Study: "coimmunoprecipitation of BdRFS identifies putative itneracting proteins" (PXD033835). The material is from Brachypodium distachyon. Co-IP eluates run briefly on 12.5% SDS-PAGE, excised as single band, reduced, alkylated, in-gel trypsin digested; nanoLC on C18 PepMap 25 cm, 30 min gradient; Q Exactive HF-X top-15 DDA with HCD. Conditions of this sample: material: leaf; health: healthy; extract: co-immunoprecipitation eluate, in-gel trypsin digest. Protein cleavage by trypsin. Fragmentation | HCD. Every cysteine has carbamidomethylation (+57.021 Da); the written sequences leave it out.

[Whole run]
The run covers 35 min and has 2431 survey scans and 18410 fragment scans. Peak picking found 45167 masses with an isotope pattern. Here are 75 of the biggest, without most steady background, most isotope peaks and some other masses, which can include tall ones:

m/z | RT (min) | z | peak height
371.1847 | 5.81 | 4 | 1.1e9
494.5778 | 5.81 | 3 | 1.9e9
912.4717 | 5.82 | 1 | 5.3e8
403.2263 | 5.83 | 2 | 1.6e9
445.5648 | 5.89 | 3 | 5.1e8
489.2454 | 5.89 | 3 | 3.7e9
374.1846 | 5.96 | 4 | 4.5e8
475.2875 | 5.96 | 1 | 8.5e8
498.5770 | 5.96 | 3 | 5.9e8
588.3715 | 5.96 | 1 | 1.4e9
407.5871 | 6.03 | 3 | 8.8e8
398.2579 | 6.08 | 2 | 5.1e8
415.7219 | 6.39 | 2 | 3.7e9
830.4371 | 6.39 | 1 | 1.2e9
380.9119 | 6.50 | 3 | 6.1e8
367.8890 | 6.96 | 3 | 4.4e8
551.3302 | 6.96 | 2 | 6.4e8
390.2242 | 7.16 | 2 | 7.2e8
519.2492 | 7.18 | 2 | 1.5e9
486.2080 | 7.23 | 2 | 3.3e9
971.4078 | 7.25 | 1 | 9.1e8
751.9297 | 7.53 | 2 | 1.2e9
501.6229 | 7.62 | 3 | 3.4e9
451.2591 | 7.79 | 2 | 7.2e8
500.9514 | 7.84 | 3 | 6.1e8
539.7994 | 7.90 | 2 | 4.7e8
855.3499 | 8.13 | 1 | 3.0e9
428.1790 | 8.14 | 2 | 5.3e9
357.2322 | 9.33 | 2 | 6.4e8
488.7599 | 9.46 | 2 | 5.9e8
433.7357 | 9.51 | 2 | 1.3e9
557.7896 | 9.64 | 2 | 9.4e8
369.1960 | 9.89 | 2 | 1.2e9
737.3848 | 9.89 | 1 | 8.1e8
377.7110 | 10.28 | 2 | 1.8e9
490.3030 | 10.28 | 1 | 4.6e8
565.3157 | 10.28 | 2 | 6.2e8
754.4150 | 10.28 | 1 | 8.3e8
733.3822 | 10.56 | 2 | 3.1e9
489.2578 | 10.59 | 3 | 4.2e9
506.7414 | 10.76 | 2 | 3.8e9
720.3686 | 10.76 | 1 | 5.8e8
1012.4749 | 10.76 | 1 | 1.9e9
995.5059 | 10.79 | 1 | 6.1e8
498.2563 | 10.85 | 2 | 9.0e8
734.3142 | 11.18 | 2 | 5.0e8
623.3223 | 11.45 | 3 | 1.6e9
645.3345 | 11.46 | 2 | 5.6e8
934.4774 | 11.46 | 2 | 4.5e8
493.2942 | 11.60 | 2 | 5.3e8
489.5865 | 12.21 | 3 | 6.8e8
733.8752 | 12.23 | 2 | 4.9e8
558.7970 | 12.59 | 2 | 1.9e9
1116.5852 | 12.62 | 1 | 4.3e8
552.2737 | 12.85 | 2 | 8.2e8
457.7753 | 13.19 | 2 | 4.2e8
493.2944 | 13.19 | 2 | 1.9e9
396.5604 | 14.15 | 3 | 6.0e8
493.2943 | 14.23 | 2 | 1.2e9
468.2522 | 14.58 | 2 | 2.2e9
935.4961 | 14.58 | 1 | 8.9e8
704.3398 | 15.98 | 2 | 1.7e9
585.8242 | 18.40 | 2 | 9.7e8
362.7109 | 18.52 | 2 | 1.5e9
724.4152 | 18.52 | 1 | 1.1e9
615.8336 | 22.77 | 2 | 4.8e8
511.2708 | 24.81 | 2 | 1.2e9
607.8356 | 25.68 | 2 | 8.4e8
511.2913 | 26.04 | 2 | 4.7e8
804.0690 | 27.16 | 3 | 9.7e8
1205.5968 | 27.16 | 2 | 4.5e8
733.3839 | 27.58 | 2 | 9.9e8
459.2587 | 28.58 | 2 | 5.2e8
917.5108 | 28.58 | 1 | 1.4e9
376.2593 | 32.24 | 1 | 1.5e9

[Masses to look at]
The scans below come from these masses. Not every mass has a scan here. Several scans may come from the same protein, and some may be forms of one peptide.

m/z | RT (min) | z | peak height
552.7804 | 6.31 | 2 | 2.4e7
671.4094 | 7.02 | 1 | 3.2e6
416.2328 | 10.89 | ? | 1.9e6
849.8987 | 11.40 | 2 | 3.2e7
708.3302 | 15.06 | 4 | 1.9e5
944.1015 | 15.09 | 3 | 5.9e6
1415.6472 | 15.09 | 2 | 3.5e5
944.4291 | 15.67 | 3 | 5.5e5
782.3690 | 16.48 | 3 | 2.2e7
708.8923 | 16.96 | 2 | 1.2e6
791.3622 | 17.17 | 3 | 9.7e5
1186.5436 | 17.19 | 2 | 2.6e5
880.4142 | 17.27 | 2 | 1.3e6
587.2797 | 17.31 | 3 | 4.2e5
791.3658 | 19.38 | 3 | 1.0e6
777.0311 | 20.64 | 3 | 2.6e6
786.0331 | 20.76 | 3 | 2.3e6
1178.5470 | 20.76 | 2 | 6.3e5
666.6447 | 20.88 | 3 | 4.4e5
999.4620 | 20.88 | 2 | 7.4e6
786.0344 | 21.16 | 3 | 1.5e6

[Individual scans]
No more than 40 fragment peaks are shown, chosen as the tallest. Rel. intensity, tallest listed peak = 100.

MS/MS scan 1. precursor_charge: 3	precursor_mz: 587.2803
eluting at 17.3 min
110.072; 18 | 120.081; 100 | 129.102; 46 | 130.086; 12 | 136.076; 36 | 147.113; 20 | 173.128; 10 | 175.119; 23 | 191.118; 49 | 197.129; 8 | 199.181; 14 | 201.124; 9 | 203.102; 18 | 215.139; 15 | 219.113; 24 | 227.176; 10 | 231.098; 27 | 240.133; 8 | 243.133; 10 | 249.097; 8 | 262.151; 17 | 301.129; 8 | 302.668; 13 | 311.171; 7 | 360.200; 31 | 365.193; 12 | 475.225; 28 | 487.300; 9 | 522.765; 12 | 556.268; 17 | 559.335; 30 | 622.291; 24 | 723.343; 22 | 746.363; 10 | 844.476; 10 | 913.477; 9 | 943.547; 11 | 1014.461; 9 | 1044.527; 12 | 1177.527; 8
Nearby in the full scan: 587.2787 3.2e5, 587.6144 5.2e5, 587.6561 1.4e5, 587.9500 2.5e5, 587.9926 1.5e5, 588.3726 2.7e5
Peak identities: imm H at 110.072, imm F at 120.081, imm Y at 136.076, y1 at 175.119, a2 at 191.118, b2 at 219.113, internal-HY at 301.129, y3 at 360.200, internal-VQH at 365.193, y4 at 475.225, y5 at 622.291, y6 at 723.343, b6 at 746.363, y8 at 1014.461, y9 at 1177.527
Sequences that fit: {"AFVQHYYQTFDANR": 0.99}

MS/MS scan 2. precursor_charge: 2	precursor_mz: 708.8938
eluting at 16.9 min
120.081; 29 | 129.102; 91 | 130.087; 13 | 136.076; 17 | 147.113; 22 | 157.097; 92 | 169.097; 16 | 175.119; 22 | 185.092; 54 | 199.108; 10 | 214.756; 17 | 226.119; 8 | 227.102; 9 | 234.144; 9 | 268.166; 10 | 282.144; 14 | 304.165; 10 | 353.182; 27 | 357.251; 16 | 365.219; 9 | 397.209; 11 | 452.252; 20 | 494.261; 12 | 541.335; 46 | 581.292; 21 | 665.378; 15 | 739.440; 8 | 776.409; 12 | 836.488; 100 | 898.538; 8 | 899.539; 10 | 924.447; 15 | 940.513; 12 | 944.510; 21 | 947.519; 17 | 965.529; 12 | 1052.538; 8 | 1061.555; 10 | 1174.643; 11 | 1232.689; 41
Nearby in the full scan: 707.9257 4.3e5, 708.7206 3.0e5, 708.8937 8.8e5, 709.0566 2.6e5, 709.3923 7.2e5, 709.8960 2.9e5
Peak identities: y1-H2O at 129.102, y1-NH3 at 130.087, y1 at 147.113, a2 at 157.097, internal-PA at 169.097, b2 at 185.092, internal-PT at 199.108, internal-EP at 227.102, y2 at 234.144, internal-PAV at 268.166, b3 at 282.144, b4 at 353.182, internal-PPAV at 365.219, internal-PAVE at 397.209, b5 at 452.252, internal-PPAVE at 494.261, y5 at 541.335, b6 at 581.292, y13²⁺ at 665.378, y7 at 739.440, y8 at 836.488, y9-H2O at 947.519, y9 at 965.529, b11-H2O at 1052.538, y12 at 1232.689
Sequences that fit: {"SPPAVEPPTPPLSK": 0.99}

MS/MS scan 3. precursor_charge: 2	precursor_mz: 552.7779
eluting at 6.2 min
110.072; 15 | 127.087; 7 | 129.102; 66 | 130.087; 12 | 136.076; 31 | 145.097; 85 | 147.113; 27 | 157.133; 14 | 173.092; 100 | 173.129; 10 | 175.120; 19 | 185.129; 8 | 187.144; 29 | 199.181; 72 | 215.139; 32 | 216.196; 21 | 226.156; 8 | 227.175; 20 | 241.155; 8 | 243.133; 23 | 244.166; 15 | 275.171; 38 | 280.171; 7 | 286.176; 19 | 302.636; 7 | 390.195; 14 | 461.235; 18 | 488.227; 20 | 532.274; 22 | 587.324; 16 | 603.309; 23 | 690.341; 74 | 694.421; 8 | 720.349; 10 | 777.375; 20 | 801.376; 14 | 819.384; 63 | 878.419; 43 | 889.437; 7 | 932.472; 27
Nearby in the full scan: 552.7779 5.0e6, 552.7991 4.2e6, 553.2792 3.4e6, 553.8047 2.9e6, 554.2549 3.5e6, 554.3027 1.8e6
Peak identities: y1-H2O at 129.102, y1-NH3 at 130.087, a2 at 145.097, y1 at 147.113, internal-AI-CO at 157.133, b2 at 173.092, internal-AI at 185.129, internal-IE-CO at 215.139, internal-IE at 243.133, y3 at 275.171, b3 at 286.176, y4 at 390.195, y5 at 461.235, y6 at 532.274, y7 at 603.309, y8 at 690.341, y9-H2O at 801.376, y9 at 819.384, y10 at 932.472
Sequences that fit: {"TAIESAAADGAK": 0.90}

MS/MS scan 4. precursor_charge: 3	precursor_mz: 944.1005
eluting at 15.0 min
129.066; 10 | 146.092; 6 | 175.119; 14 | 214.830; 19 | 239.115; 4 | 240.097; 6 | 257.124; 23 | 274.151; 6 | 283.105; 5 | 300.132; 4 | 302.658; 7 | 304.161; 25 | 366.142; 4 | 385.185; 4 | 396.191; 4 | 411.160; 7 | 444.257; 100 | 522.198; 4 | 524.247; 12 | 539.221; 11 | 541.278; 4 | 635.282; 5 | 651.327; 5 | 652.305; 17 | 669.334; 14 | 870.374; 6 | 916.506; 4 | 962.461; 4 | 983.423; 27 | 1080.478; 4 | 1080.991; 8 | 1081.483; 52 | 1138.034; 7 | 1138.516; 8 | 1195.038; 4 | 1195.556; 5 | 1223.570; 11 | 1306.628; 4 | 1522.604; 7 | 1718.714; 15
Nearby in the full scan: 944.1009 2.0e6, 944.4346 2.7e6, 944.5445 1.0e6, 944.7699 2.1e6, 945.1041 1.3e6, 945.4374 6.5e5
Peak identities: b2 at 129.066, y1 at 175.119, b3-H2O at 239.115, b3-NH3 at 240.097, b3 at 257.124, internal-QGN at 300.132, b4 at 385.185, y4 at 444.257, b6-NH3 at 539.221, y5-H2O at 541.278, b7-H2O at 651.327, b7-NH3 at 652.305, b7 at 669.334, y15²⁺ at 870.374, y17²⁺ at 983.423, y19²⁺ at 1081.483, y20²⁺ at 1138.034, y21²⁺ at 1195.038, y22²⁺ at 1223.570, y11 at 1306.628
Sequences that fit: {"GAQQGNLPVPEGCTDRNAENYDPTAR": 0.90}

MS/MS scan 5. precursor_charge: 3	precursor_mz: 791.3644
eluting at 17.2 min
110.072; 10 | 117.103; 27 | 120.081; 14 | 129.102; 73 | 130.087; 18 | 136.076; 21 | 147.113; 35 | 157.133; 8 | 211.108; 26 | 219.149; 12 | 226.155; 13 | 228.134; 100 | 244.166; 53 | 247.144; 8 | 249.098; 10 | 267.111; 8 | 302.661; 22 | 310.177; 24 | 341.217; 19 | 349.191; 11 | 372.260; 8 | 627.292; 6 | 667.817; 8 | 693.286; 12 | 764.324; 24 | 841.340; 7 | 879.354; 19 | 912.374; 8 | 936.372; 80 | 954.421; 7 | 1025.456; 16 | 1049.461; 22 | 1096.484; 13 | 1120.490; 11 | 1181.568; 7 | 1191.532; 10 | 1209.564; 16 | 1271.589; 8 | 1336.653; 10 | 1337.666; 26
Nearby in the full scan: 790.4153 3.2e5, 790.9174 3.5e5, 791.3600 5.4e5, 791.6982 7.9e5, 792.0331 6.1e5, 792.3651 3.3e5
Peak identities: y1-H2O at 129.102, y1-NH3 at 130.087, imm Y at 136.076, y1 at 147.113, b2-NH3 at 211.108, b2 at 228.134, b3 at 341.217, y3 at 349.191, y6 at 693.286, y7 at 764.324, y8 at 879.354, y9 at 936.372, y10 at 1049.461, y11 at 1120.490, y12 at 1191.532
Sequences that fit: {"VQLADKYM[Oxidation]SEAALGDANS[Formyl]DAMK": 0.85}

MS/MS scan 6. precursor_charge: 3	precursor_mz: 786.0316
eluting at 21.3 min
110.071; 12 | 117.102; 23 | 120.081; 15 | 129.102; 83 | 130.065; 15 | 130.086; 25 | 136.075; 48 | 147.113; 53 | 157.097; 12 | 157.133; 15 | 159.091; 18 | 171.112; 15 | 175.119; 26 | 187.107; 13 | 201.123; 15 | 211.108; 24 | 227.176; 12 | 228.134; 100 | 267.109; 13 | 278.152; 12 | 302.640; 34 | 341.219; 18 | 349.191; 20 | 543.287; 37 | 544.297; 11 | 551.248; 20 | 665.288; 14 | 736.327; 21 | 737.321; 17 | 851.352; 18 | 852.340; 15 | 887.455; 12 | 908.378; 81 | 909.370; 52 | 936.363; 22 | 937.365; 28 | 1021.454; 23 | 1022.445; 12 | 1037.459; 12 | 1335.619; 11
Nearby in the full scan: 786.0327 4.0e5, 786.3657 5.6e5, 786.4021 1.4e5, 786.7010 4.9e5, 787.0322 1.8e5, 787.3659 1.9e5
Compared with scan 5, the neutral mass is about 16.00 Da lighter. Recurring here: that scan's b2, b3, y1 and y3.
Peak identities: y1-H2O at 129.102, y1-NH3 at 130.086, imm Y at 136.075, y1 at 147.113, internal-LG at 171.112, b2-NH3 at 211.108, b2 at 228.134, y2 at 278.152, b3 at 341.219, y3 at 349.191, y5 at 551.248, y6 at 665.288, y7 at 736.327, y8 at 851.352, y9 at 908.378, y10 at 1021.454, b12 at 1335.619
Sequences that fit: {"VQLADKYMS[Formyl]EAALGDANSDAMK": 0.55, "VQLADK[Formyl]YMSEAALGDANSDAMK": 0.25}
The peaks do not settle the modification site.

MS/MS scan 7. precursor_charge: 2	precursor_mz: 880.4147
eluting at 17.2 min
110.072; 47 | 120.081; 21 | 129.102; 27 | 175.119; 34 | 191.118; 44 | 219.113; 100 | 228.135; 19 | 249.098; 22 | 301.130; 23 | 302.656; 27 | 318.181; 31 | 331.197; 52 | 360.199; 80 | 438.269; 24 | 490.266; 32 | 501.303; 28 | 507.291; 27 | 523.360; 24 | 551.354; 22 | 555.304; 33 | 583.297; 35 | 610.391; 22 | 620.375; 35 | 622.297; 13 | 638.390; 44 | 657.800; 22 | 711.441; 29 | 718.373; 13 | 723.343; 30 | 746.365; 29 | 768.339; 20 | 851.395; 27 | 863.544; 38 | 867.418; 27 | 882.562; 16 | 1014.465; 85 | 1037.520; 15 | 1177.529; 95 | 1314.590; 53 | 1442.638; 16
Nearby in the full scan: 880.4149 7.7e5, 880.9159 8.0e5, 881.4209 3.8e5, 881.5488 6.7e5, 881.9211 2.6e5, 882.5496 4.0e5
The same neutral mass as scan 1, at another charge and at about the same time. Shared peaks include that scan's b2, b6, y1, y3, y5, y6, y8 and y9.
Peak identities: imm H at 110.072, imm F at 120.081, y1 at 175.119, a2 at 191.118, b2 at 219.113, internal-VQ at 228.135, internal-HY at 301.130, b3 at 318.181, y3 at 360.199, a5 at 555.304, b5 at 583.297, y5 at 622.297, y10²⁺ at 657.800, a6 at 718.373, y6 at 723.343, b6 at 746.365, y7 at 851.395, y8 at 1014.465, y9 at 1177.529, y10 at 1314.590, y11 at 1442.638
Sequences that fit: {"AFVQHYYQTFDANR": 0.99}

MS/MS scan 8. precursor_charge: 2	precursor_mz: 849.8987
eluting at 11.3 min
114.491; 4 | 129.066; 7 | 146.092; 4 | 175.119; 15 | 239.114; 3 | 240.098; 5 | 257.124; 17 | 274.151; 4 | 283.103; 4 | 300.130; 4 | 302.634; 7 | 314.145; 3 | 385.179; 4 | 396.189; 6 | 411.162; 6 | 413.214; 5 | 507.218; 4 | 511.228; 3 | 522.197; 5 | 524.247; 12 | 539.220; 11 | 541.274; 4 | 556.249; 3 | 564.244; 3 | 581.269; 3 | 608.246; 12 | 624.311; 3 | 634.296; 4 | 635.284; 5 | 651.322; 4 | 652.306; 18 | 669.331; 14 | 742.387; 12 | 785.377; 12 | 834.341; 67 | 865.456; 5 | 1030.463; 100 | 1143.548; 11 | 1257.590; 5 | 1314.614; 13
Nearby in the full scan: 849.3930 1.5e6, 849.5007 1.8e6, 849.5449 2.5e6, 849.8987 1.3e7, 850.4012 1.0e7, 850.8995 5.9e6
Compared with scan 4, this peptide measures about 1131.50 Da lighter. Shared peaks include that scan's b2, b3, b4, b7 and y1.
Peak identities: b2 at 129.066, y1 at 175.119, b3-H2O at 239.114, b3-NH3 at 240.098, b3 at 257.124, internal-QGN at 300.130, internal-QQG at 314.145, b4 at 385.179, internal-QGNL at 413.214, y9-NH3²⁺ at 507.218, b6-NH3 at 539.220, b6 at 556.249, y5 at 608.246, b7-H2O at 651.322, b7-NH3 at 652.306, b7 at 669.331, y7 at 834.341, b9 at 865.456, y9 at 1030.463, y10 at 1143.548, y11 at 1257.590, y12 at 1314.614
Sequences that fit: {"GAQQGNLPVPEGCTDR": 0.99}

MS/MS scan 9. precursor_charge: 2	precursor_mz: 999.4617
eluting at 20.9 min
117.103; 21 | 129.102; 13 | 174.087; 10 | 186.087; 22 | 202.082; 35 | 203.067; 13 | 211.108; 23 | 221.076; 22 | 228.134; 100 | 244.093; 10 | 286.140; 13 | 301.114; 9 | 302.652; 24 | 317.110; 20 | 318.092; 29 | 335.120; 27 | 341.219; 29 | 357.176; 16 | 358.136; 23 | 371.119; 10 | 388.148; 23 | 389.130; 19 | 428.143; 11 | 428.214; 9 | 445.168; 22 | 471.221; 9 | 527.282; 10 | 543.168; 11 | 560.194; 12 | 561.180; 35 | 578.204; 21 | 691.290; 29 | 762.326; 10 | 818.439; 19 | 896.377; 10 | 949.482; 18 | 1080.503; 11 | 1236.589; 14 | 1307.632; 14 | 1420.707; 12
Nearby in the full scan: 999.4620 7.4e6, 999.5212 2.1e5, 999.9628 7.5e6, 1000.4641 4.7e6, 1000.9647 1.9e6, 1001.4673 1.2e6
Peak identities: internal-NS-CO at 174.087, internal-AN at 186.087, internal-NS at 202.082, y2-H2O at 203.067, b2-NH3 at 211.108, y2 at 221.076, b2 at 228.134, internal-GDA at 244.093, internal-LGD at 286.140, internal-DAN at 301.114, y3-H2O at 317.110, y3-NH3 at 318.092, y3 at 335.120, b3 at 341.219, internal-ALGD at 357.176, internal-GDAN at 358.136, y4-H2O at 388.148, y4-NH3 at 389.130, internal-QLAD at 428.214, b5 at 527.282, y6-H2O at 560.194, y6-NH3 at 561.180, y6 at 578.204, y7 at 691.290, y8 at 762.326, b7 at 818.439, b8 at 949.482, b11 at 1236.589, b12 at 1307.632, b13 at 1420.707
Sequences that fit: {"VQLADKYMSEAALGDANSD": 0.99}

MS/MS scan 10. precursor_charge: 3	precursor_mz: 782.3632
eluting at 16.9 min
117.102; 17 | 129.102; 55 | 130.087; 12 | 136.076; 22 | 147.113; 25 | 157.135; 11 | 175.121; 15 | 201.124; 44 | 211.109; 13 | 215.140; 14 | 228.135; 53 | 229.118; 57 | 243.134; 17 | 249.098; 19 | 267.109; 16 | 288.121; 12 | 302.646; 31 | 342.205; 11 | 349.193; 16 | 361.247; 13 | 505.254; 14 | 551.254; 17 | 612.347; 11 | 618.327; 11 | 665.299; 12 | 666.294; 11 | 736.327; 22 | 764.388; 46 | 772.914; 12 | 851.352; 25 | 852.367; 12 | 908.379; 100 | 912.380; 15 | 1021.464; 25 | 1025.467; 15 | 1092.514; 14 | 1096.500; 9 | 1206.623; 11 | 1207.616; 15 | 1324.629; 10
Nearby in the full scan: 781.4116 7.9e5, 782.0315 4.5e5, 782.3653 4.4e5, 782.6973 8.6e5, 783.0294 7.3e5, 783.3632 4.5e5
Peak identities: y1-H2O at 129.102, y1-NH3 at 130.087, imm Y at 136.076, y1 at 147.113, a2 at 201.124, b2-H2O at 211.109, internal-Q[Deamidated]L-CO at 215.140, b2 at 229.118, internal-Q[Deamidated]L at 243.134, internal-SEA at 288.121, b3 at 342.205, y3 at 349.193, y5 at 551.254, y6 at 665.299, y7 at 736.327, y8 at 851.352, y9 at 908.379, y10 at 1021.464, b20-H2O²⁺ at 1025.467, y11 at 1092.514, b12 at 1324.629
Sequences that fit: {"VQ[Deamidated]LADKYM[Oxidation]SEAALGDANSDAMK": 0.60, "VQLADKYM[Oxidation]SEAALGDANSDAMK selected as M+1": 0.10}
A deamidated peptide is hard to tell from a heavier isotope of the unmodified one.

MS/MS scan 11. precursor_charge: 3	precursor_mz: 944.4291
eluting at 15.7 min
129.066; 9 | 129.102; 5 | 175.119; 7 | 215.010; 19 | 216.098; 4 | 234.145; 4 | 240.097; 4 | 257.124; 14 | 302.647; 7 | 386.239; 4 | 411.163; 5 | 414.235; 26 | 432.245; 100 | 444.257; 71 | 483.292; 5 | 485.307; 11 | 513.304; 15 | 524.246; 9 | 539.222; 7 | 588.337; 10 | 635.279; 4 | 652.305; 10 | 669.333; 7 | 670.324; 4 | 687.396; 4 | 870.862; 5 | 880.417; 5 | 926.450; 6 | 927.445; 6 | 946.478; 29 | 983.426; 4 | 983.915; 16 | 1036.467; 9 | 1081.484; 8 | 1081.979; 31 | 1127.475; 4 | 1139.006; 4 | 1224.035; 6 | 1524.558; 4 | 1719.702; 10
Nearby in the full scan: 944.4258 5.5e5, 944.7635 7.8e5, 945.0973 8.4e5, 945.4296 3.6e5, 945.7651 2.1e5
Relative to scan 4, this peptide measures about 0.99 Da heavier. Recurring here: that scan's b2, b3, b7, y1 and y4. Shifted by that mass, divided by the ion's charge: scan 4's y15²⁺ to 870.862, y17²⁺ to 983.915, y19²⁺ to 1081.979.
Peak identities: b2 at 129.066, y1 at 175.119, b3-NH3 at 240.097, b3 at 257.124, y4 at 444.257, b6-NH3 at 539.222, b7-NH3 at 652.305, b7 at 669.333, y15²⁺ at 870.862, y17²⁺ at 983.915, y9 at 1036.467, y19²⁺ at 1081.979, y22²⁺ at 1224.035
Sequences that fit: {"GAQQGNLPVPEGCTDRN[Deamidated]AENYDPTAR": 0.80}

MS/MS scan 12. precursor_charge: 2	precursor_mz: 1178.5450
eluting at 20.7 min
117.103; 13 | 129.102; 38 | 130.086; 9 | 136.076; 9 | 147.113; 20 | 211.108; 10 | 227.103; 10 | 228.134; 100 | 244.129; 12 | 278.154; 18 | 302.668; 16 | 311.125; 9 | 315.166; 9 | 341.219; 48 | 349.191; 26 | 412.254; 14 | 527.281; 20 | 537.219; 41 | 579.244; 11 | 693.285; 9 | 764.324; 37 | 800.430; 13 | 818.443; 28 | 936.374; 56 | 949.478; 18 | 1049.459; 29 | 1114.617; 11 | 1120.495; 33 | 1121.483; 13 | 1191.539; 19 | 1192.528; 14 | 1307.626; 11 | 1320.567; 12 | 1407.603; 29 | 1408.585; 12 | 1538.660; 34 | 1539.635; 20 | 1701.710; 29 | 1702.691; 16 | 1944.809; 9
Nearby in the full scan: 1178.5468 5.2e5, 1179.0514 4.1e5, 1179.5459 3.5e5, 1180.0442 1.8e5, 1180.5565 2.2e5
Against scan 5, this peptide measures about 16.00 Da lighter. Recurring here: that scan's y1, y3, y6, y7, y9, y10, y11 and y12.
Peak identities: y1-H2O at 129.102, y1-NH3 at 130.086, imm Y at 136.076, y1 at 147.113, b2-NH3 at 211.108, b2 at 228.134, internal-DK at 244.129, y2 at 278.154, internal-ADK at 315.166, b3 at 341.219, y3 at 349.191, b4 at 412.254, b5 at 527.281, y5 at 579.244, y6 at 693.285, y7 at 764.324, b7-H2O at 800.430, b7 at 818.443, y9 at 936.374, b8 at 949.478, y10 at 1049.459, y11 at 1120.495, y12 at 1191.539, b12 at 1307.626, y13 at 1320.567, y14 at 1407.603, y15 at 1538.660, y16 at 1701.710, y18 at 1944.809
Sequences that fit: {"VQLADKYMSEAALGDANS[Formyl]DAMK": 0.90}

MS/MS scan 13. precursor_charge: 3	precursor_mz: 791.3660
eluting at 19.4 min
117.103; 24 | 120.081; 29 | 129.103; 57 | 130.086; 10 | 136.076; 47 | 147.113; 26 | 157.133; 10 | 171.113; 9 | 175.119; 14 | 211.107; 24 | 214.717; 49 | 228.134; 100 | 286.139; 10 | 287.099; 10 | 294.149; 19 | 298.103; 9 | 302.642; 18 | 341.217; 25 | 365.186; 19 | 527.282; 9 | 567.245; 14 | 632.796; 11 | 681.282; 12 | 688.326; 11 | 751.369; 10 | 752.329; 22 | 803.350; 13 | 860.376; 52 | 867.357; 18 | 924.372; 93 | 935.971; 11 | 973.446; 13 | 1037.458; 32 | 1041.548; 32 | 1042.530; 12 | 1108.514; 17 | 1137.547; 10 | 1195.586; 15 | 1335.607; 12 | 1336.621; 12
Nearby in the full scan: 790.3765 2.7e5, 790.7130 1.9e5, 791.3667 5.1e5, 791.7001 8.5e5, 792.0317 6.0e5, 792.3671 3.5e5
The same precursor as scan 5, but 2 min later. A modification may sit on another residue here, which would move the fragments between the two sites. Shared peaks include that scan's b2, b3 and y1.
Peak identities: y1-H2O at 129.103, y1-NH3 at 130.086, imm Y at 136.076, y1 at 147.113, internal-LG at 171.113, b2-NH3 at 211.107, b2 at 228.134, internal-LGD at 286.139, y2 at 294.149, b3 at 341.217, y3 at 365.186, b5 at 527.282, y5 at 567.245, b11²⁺ at 632.796, y6 at 681.282, y7-CH4SO at 688.326, y7 at 752.329, y8-CH4SO at 803.350, y9-CH4SO at 860.376, y8 at 867.357, y9 at 924.372, y10 at 1037.458, b12 at 1335.607, b12 M+1 at 1336.621
Sequences that fit: {"VQLADKYMS[Formyl]EAALGDANSDAM[Oxidation]K": 0.55, "VQLADK[Formyl]YMSEAALGDANSDAM[Oxidation]K": 0.30}
The peaks do not settle the modification site.

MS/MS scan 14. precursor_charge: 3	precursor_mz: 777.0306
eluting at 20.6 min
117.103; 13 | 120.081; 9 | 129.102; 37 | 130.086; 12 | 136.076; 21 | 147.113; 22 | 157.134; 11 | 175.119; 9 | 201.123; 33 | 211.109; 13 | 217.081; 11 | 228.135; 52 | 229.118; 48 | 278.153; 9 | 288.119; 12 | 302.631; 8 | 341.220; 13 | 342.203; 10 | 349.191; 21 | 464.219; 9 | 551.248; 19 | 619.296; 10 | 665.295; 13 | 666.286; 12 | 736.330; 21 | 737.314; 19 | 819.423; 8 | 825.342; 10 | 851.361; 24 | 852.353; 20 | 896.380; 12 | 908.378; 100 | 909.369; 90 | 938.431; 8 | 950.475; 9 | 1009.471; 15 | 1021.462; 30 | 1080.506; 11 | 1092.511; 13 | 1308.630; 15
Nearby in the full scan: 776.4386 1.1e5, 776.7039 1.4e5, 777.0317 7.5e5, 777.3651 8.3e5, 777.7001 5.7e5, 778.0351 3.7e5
Peak identities: y1-H2O at 129.102, y1-NH3 at 130.086, imm Y at 136.076, y1 at 147.113, a2 at 201.123, b2-H2O at 211.109, internal-SE at 217.081, b2 at 229.118, y2 at 278.153, internal-SEA at 288.119, b3 at 342.203, y3 at 349.191, y4 at 464.219, y5 at 551.248, b11²⁺ at 619.296, y6 at 665.295, y7 at 736.330, b7 at 819.423, y8 at 851.361, y9 at 908.378, b8 at 950.475, y10 at 1021.462, y11 at 1092.511, b12 at 1308.630
Sequences that fit: {"VQ[Deamidated]LADKYMSEAALGDANSDAMK": 0.35}

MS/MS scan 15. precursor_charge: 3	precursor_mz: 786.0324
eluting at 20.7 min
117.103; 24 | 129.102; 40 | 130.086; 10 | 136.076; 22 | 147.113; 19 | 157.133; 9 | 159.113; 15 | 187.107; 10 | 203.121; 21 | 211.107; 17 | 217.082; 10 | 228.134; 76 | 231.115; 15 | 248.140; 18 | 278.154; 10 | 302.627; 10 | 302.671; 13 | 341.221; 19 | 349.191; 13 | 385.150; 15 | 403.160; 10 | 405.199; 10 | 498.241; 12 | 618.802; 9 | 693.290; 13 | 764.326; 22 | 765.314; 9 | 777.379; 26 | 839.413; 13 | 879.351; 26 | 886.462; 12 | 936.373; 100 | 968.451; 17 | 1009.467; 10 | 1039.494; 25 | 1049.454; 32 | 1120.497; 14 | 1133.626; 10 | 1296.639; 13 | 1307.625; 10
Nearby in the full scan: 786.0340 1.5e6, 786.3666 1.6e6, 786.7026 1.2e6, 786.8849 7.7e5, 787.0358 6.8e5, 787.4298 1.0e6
Same neutral mass as scan 12, at another charge and at about the same time. Recurring here: that scan's y1, y2, y3, y6, y7, y9, y10 and y11.
Peak identities: y1-H2O at 129.102, y1-NH3 at 130.086, imm Y at 136.076, y1 at 147.113, b2-NH3 at 211.107, internal-SE at 217.082, b2 at 228.134, y2 at 278.154, b3 at 341.221, y3 at 349.191, b11²⁺ at 618.802, y6 at 693.290, y7 at 764.326, y8 at 879.351, y9 at 936.373, y10 at 1049.454, y11 at 1120.497, b12 at 1307.625
Sequences that fit: {"VQLADKYMSEAALGDANS[Formyl]DAMK": 0.85}

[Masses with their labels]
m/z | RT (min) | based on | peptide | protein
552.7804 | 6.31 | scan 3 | TAIESAAADGAK | CN hydrolase domain-containing protein (I1H946)
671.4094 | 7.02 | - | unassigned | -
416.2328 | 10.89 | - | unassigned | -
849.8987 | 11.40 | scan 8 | GAQQGNLPVPEGCTDR | Ribulose bisphosphate carboxylase/oxygenase activase, chloroplastic (I1IJ15)
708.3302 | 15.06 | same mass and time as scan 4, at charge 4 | GAQQGNLPVPEGCTDRNAENYDPTAR | Ribulose bisphosphate carboxylase/oxygenase activase, chloroplastic (I1IJ15)
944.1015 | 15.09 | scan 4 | GAQQGNLPVPEGCTDRNAENYDPTAR | Ribulose bisphosphate carboxylase/oxygenase activase, chloroplastic (I1IJ15)
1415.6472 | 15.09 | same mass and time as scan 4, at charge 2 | GAQQGNLPVPEGCTDRNAENYDPTAR | Ribulose bisphosphate carboxylase/oxygenase activase, chloroplastic (I1IJ15)
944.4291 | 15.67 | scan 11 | GAQQGNLPVPEGCTDRN[Deamidated]AENYDPTAR (uncertain) | Ribulose bisphosphate carboxylase/oxygenase activase, chloroplastic (I1IJ15), if the peptide is right
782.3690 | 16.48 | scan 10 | VQ[Deamidated]LADKYM[Oxidation]SEAALGDANSDAMK (uncertain) | Ribulose bisphosphate carboxylase/oxygenase activase, chloroplastic (I1IJ15), if the peptide is right
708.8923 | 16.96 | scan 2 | SPPAVEPPTPPLSK | CN hydrolase domain-containing protein (I1H946)
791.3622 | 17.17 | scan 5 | VQLADKYM[Oxidation]SEAALGDANS[Formyl]DAMK | Ribulose bisphosphate carboxylase/oxygenase activase, chloroplastic (I1IJ15)
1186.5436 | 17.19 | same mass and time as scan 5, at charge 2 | VQLADKYM[Oxidation]SEAALGDANS[Formyl]DAMK | Ribulose bisphosphate carboxylase/oxygenase activase, chloroplastic (I1IJ15)
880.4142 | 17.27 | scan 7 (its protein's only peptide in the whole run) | AFVQHYYQTFDANR | NTF2 domain-containing protein (I1I8X8) (rests on one peptide)
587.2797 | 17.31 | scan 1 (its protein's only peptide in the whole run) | AFVQHYYQTFDANR | NTF2 domain-containing protein (I1I8X8) (rests on one peptide)
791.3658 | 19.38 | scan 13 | VQLADKYMS[Formyl]EAALGDANSDAM[Oxidation]K (site uncertain) | Ribulose bisphosphate carboxylase/oxygenase activase, chloroplastic (I1IJ15)
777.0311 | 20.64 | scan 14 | VQ[Deamidated]LADKYMSEAALGDANSDAMK (only a guess) | Ribulose bisphosphate carboxylase/oxygenase activase, chloroplastic (I1IJ15), if the peptide is right
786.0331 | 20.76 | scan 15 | VQLADKYMSEAALGDANS[Formyl]DAMK | Ribulose bisphosphate carboxylase/oxygenase activase, chloroplastic (I1IJ15)
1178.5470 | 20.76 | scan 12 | VQLADKYMSEAALGDANS[Formyl]DAMK | Ribulose bisphosphate carboxylase/oxygenase activase, chloroplastic (I1IJ15)
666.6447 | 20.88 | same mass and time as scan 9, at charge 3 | VQLADKYMSEAALGDANSD | Ribulose bisphosphate carboxylase/oxygenase activase, chloroplastic (I1IJ15)
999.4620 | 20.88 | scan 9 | VQLADKYMSEAALGDANSD | Ribulose bisphosphate carboxylase/oxygenase activase, chloroplastic (I1IJ15)
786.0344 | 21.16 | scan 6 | VQLADKYMS[Formyl]EAALGDANSDAMK (uncertain) | Ribulose bisphosphate carboxylase/oxygenase activase, chloroplastic (I1IJ15), if the peptide is right

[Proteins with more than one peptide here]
- Scans 2 and 3: 2 peptides of CN hydrolase domain-containing protein (LOC100833460, I1H946). These scans cover residues 52-65 and 88-99 of its 347 residues.
- Scans 4, 5, 8, 9, 12, 13 and 15: 4 peptides of Ribulose bisphosphate carboxylase/oxygenase activase, chloroplastic (LOC100836073, I1IJ15). These scans cover residues 401-422 and 430-455 of its 465 residues. Scans 6, 10, 11 and 14 may belong here too.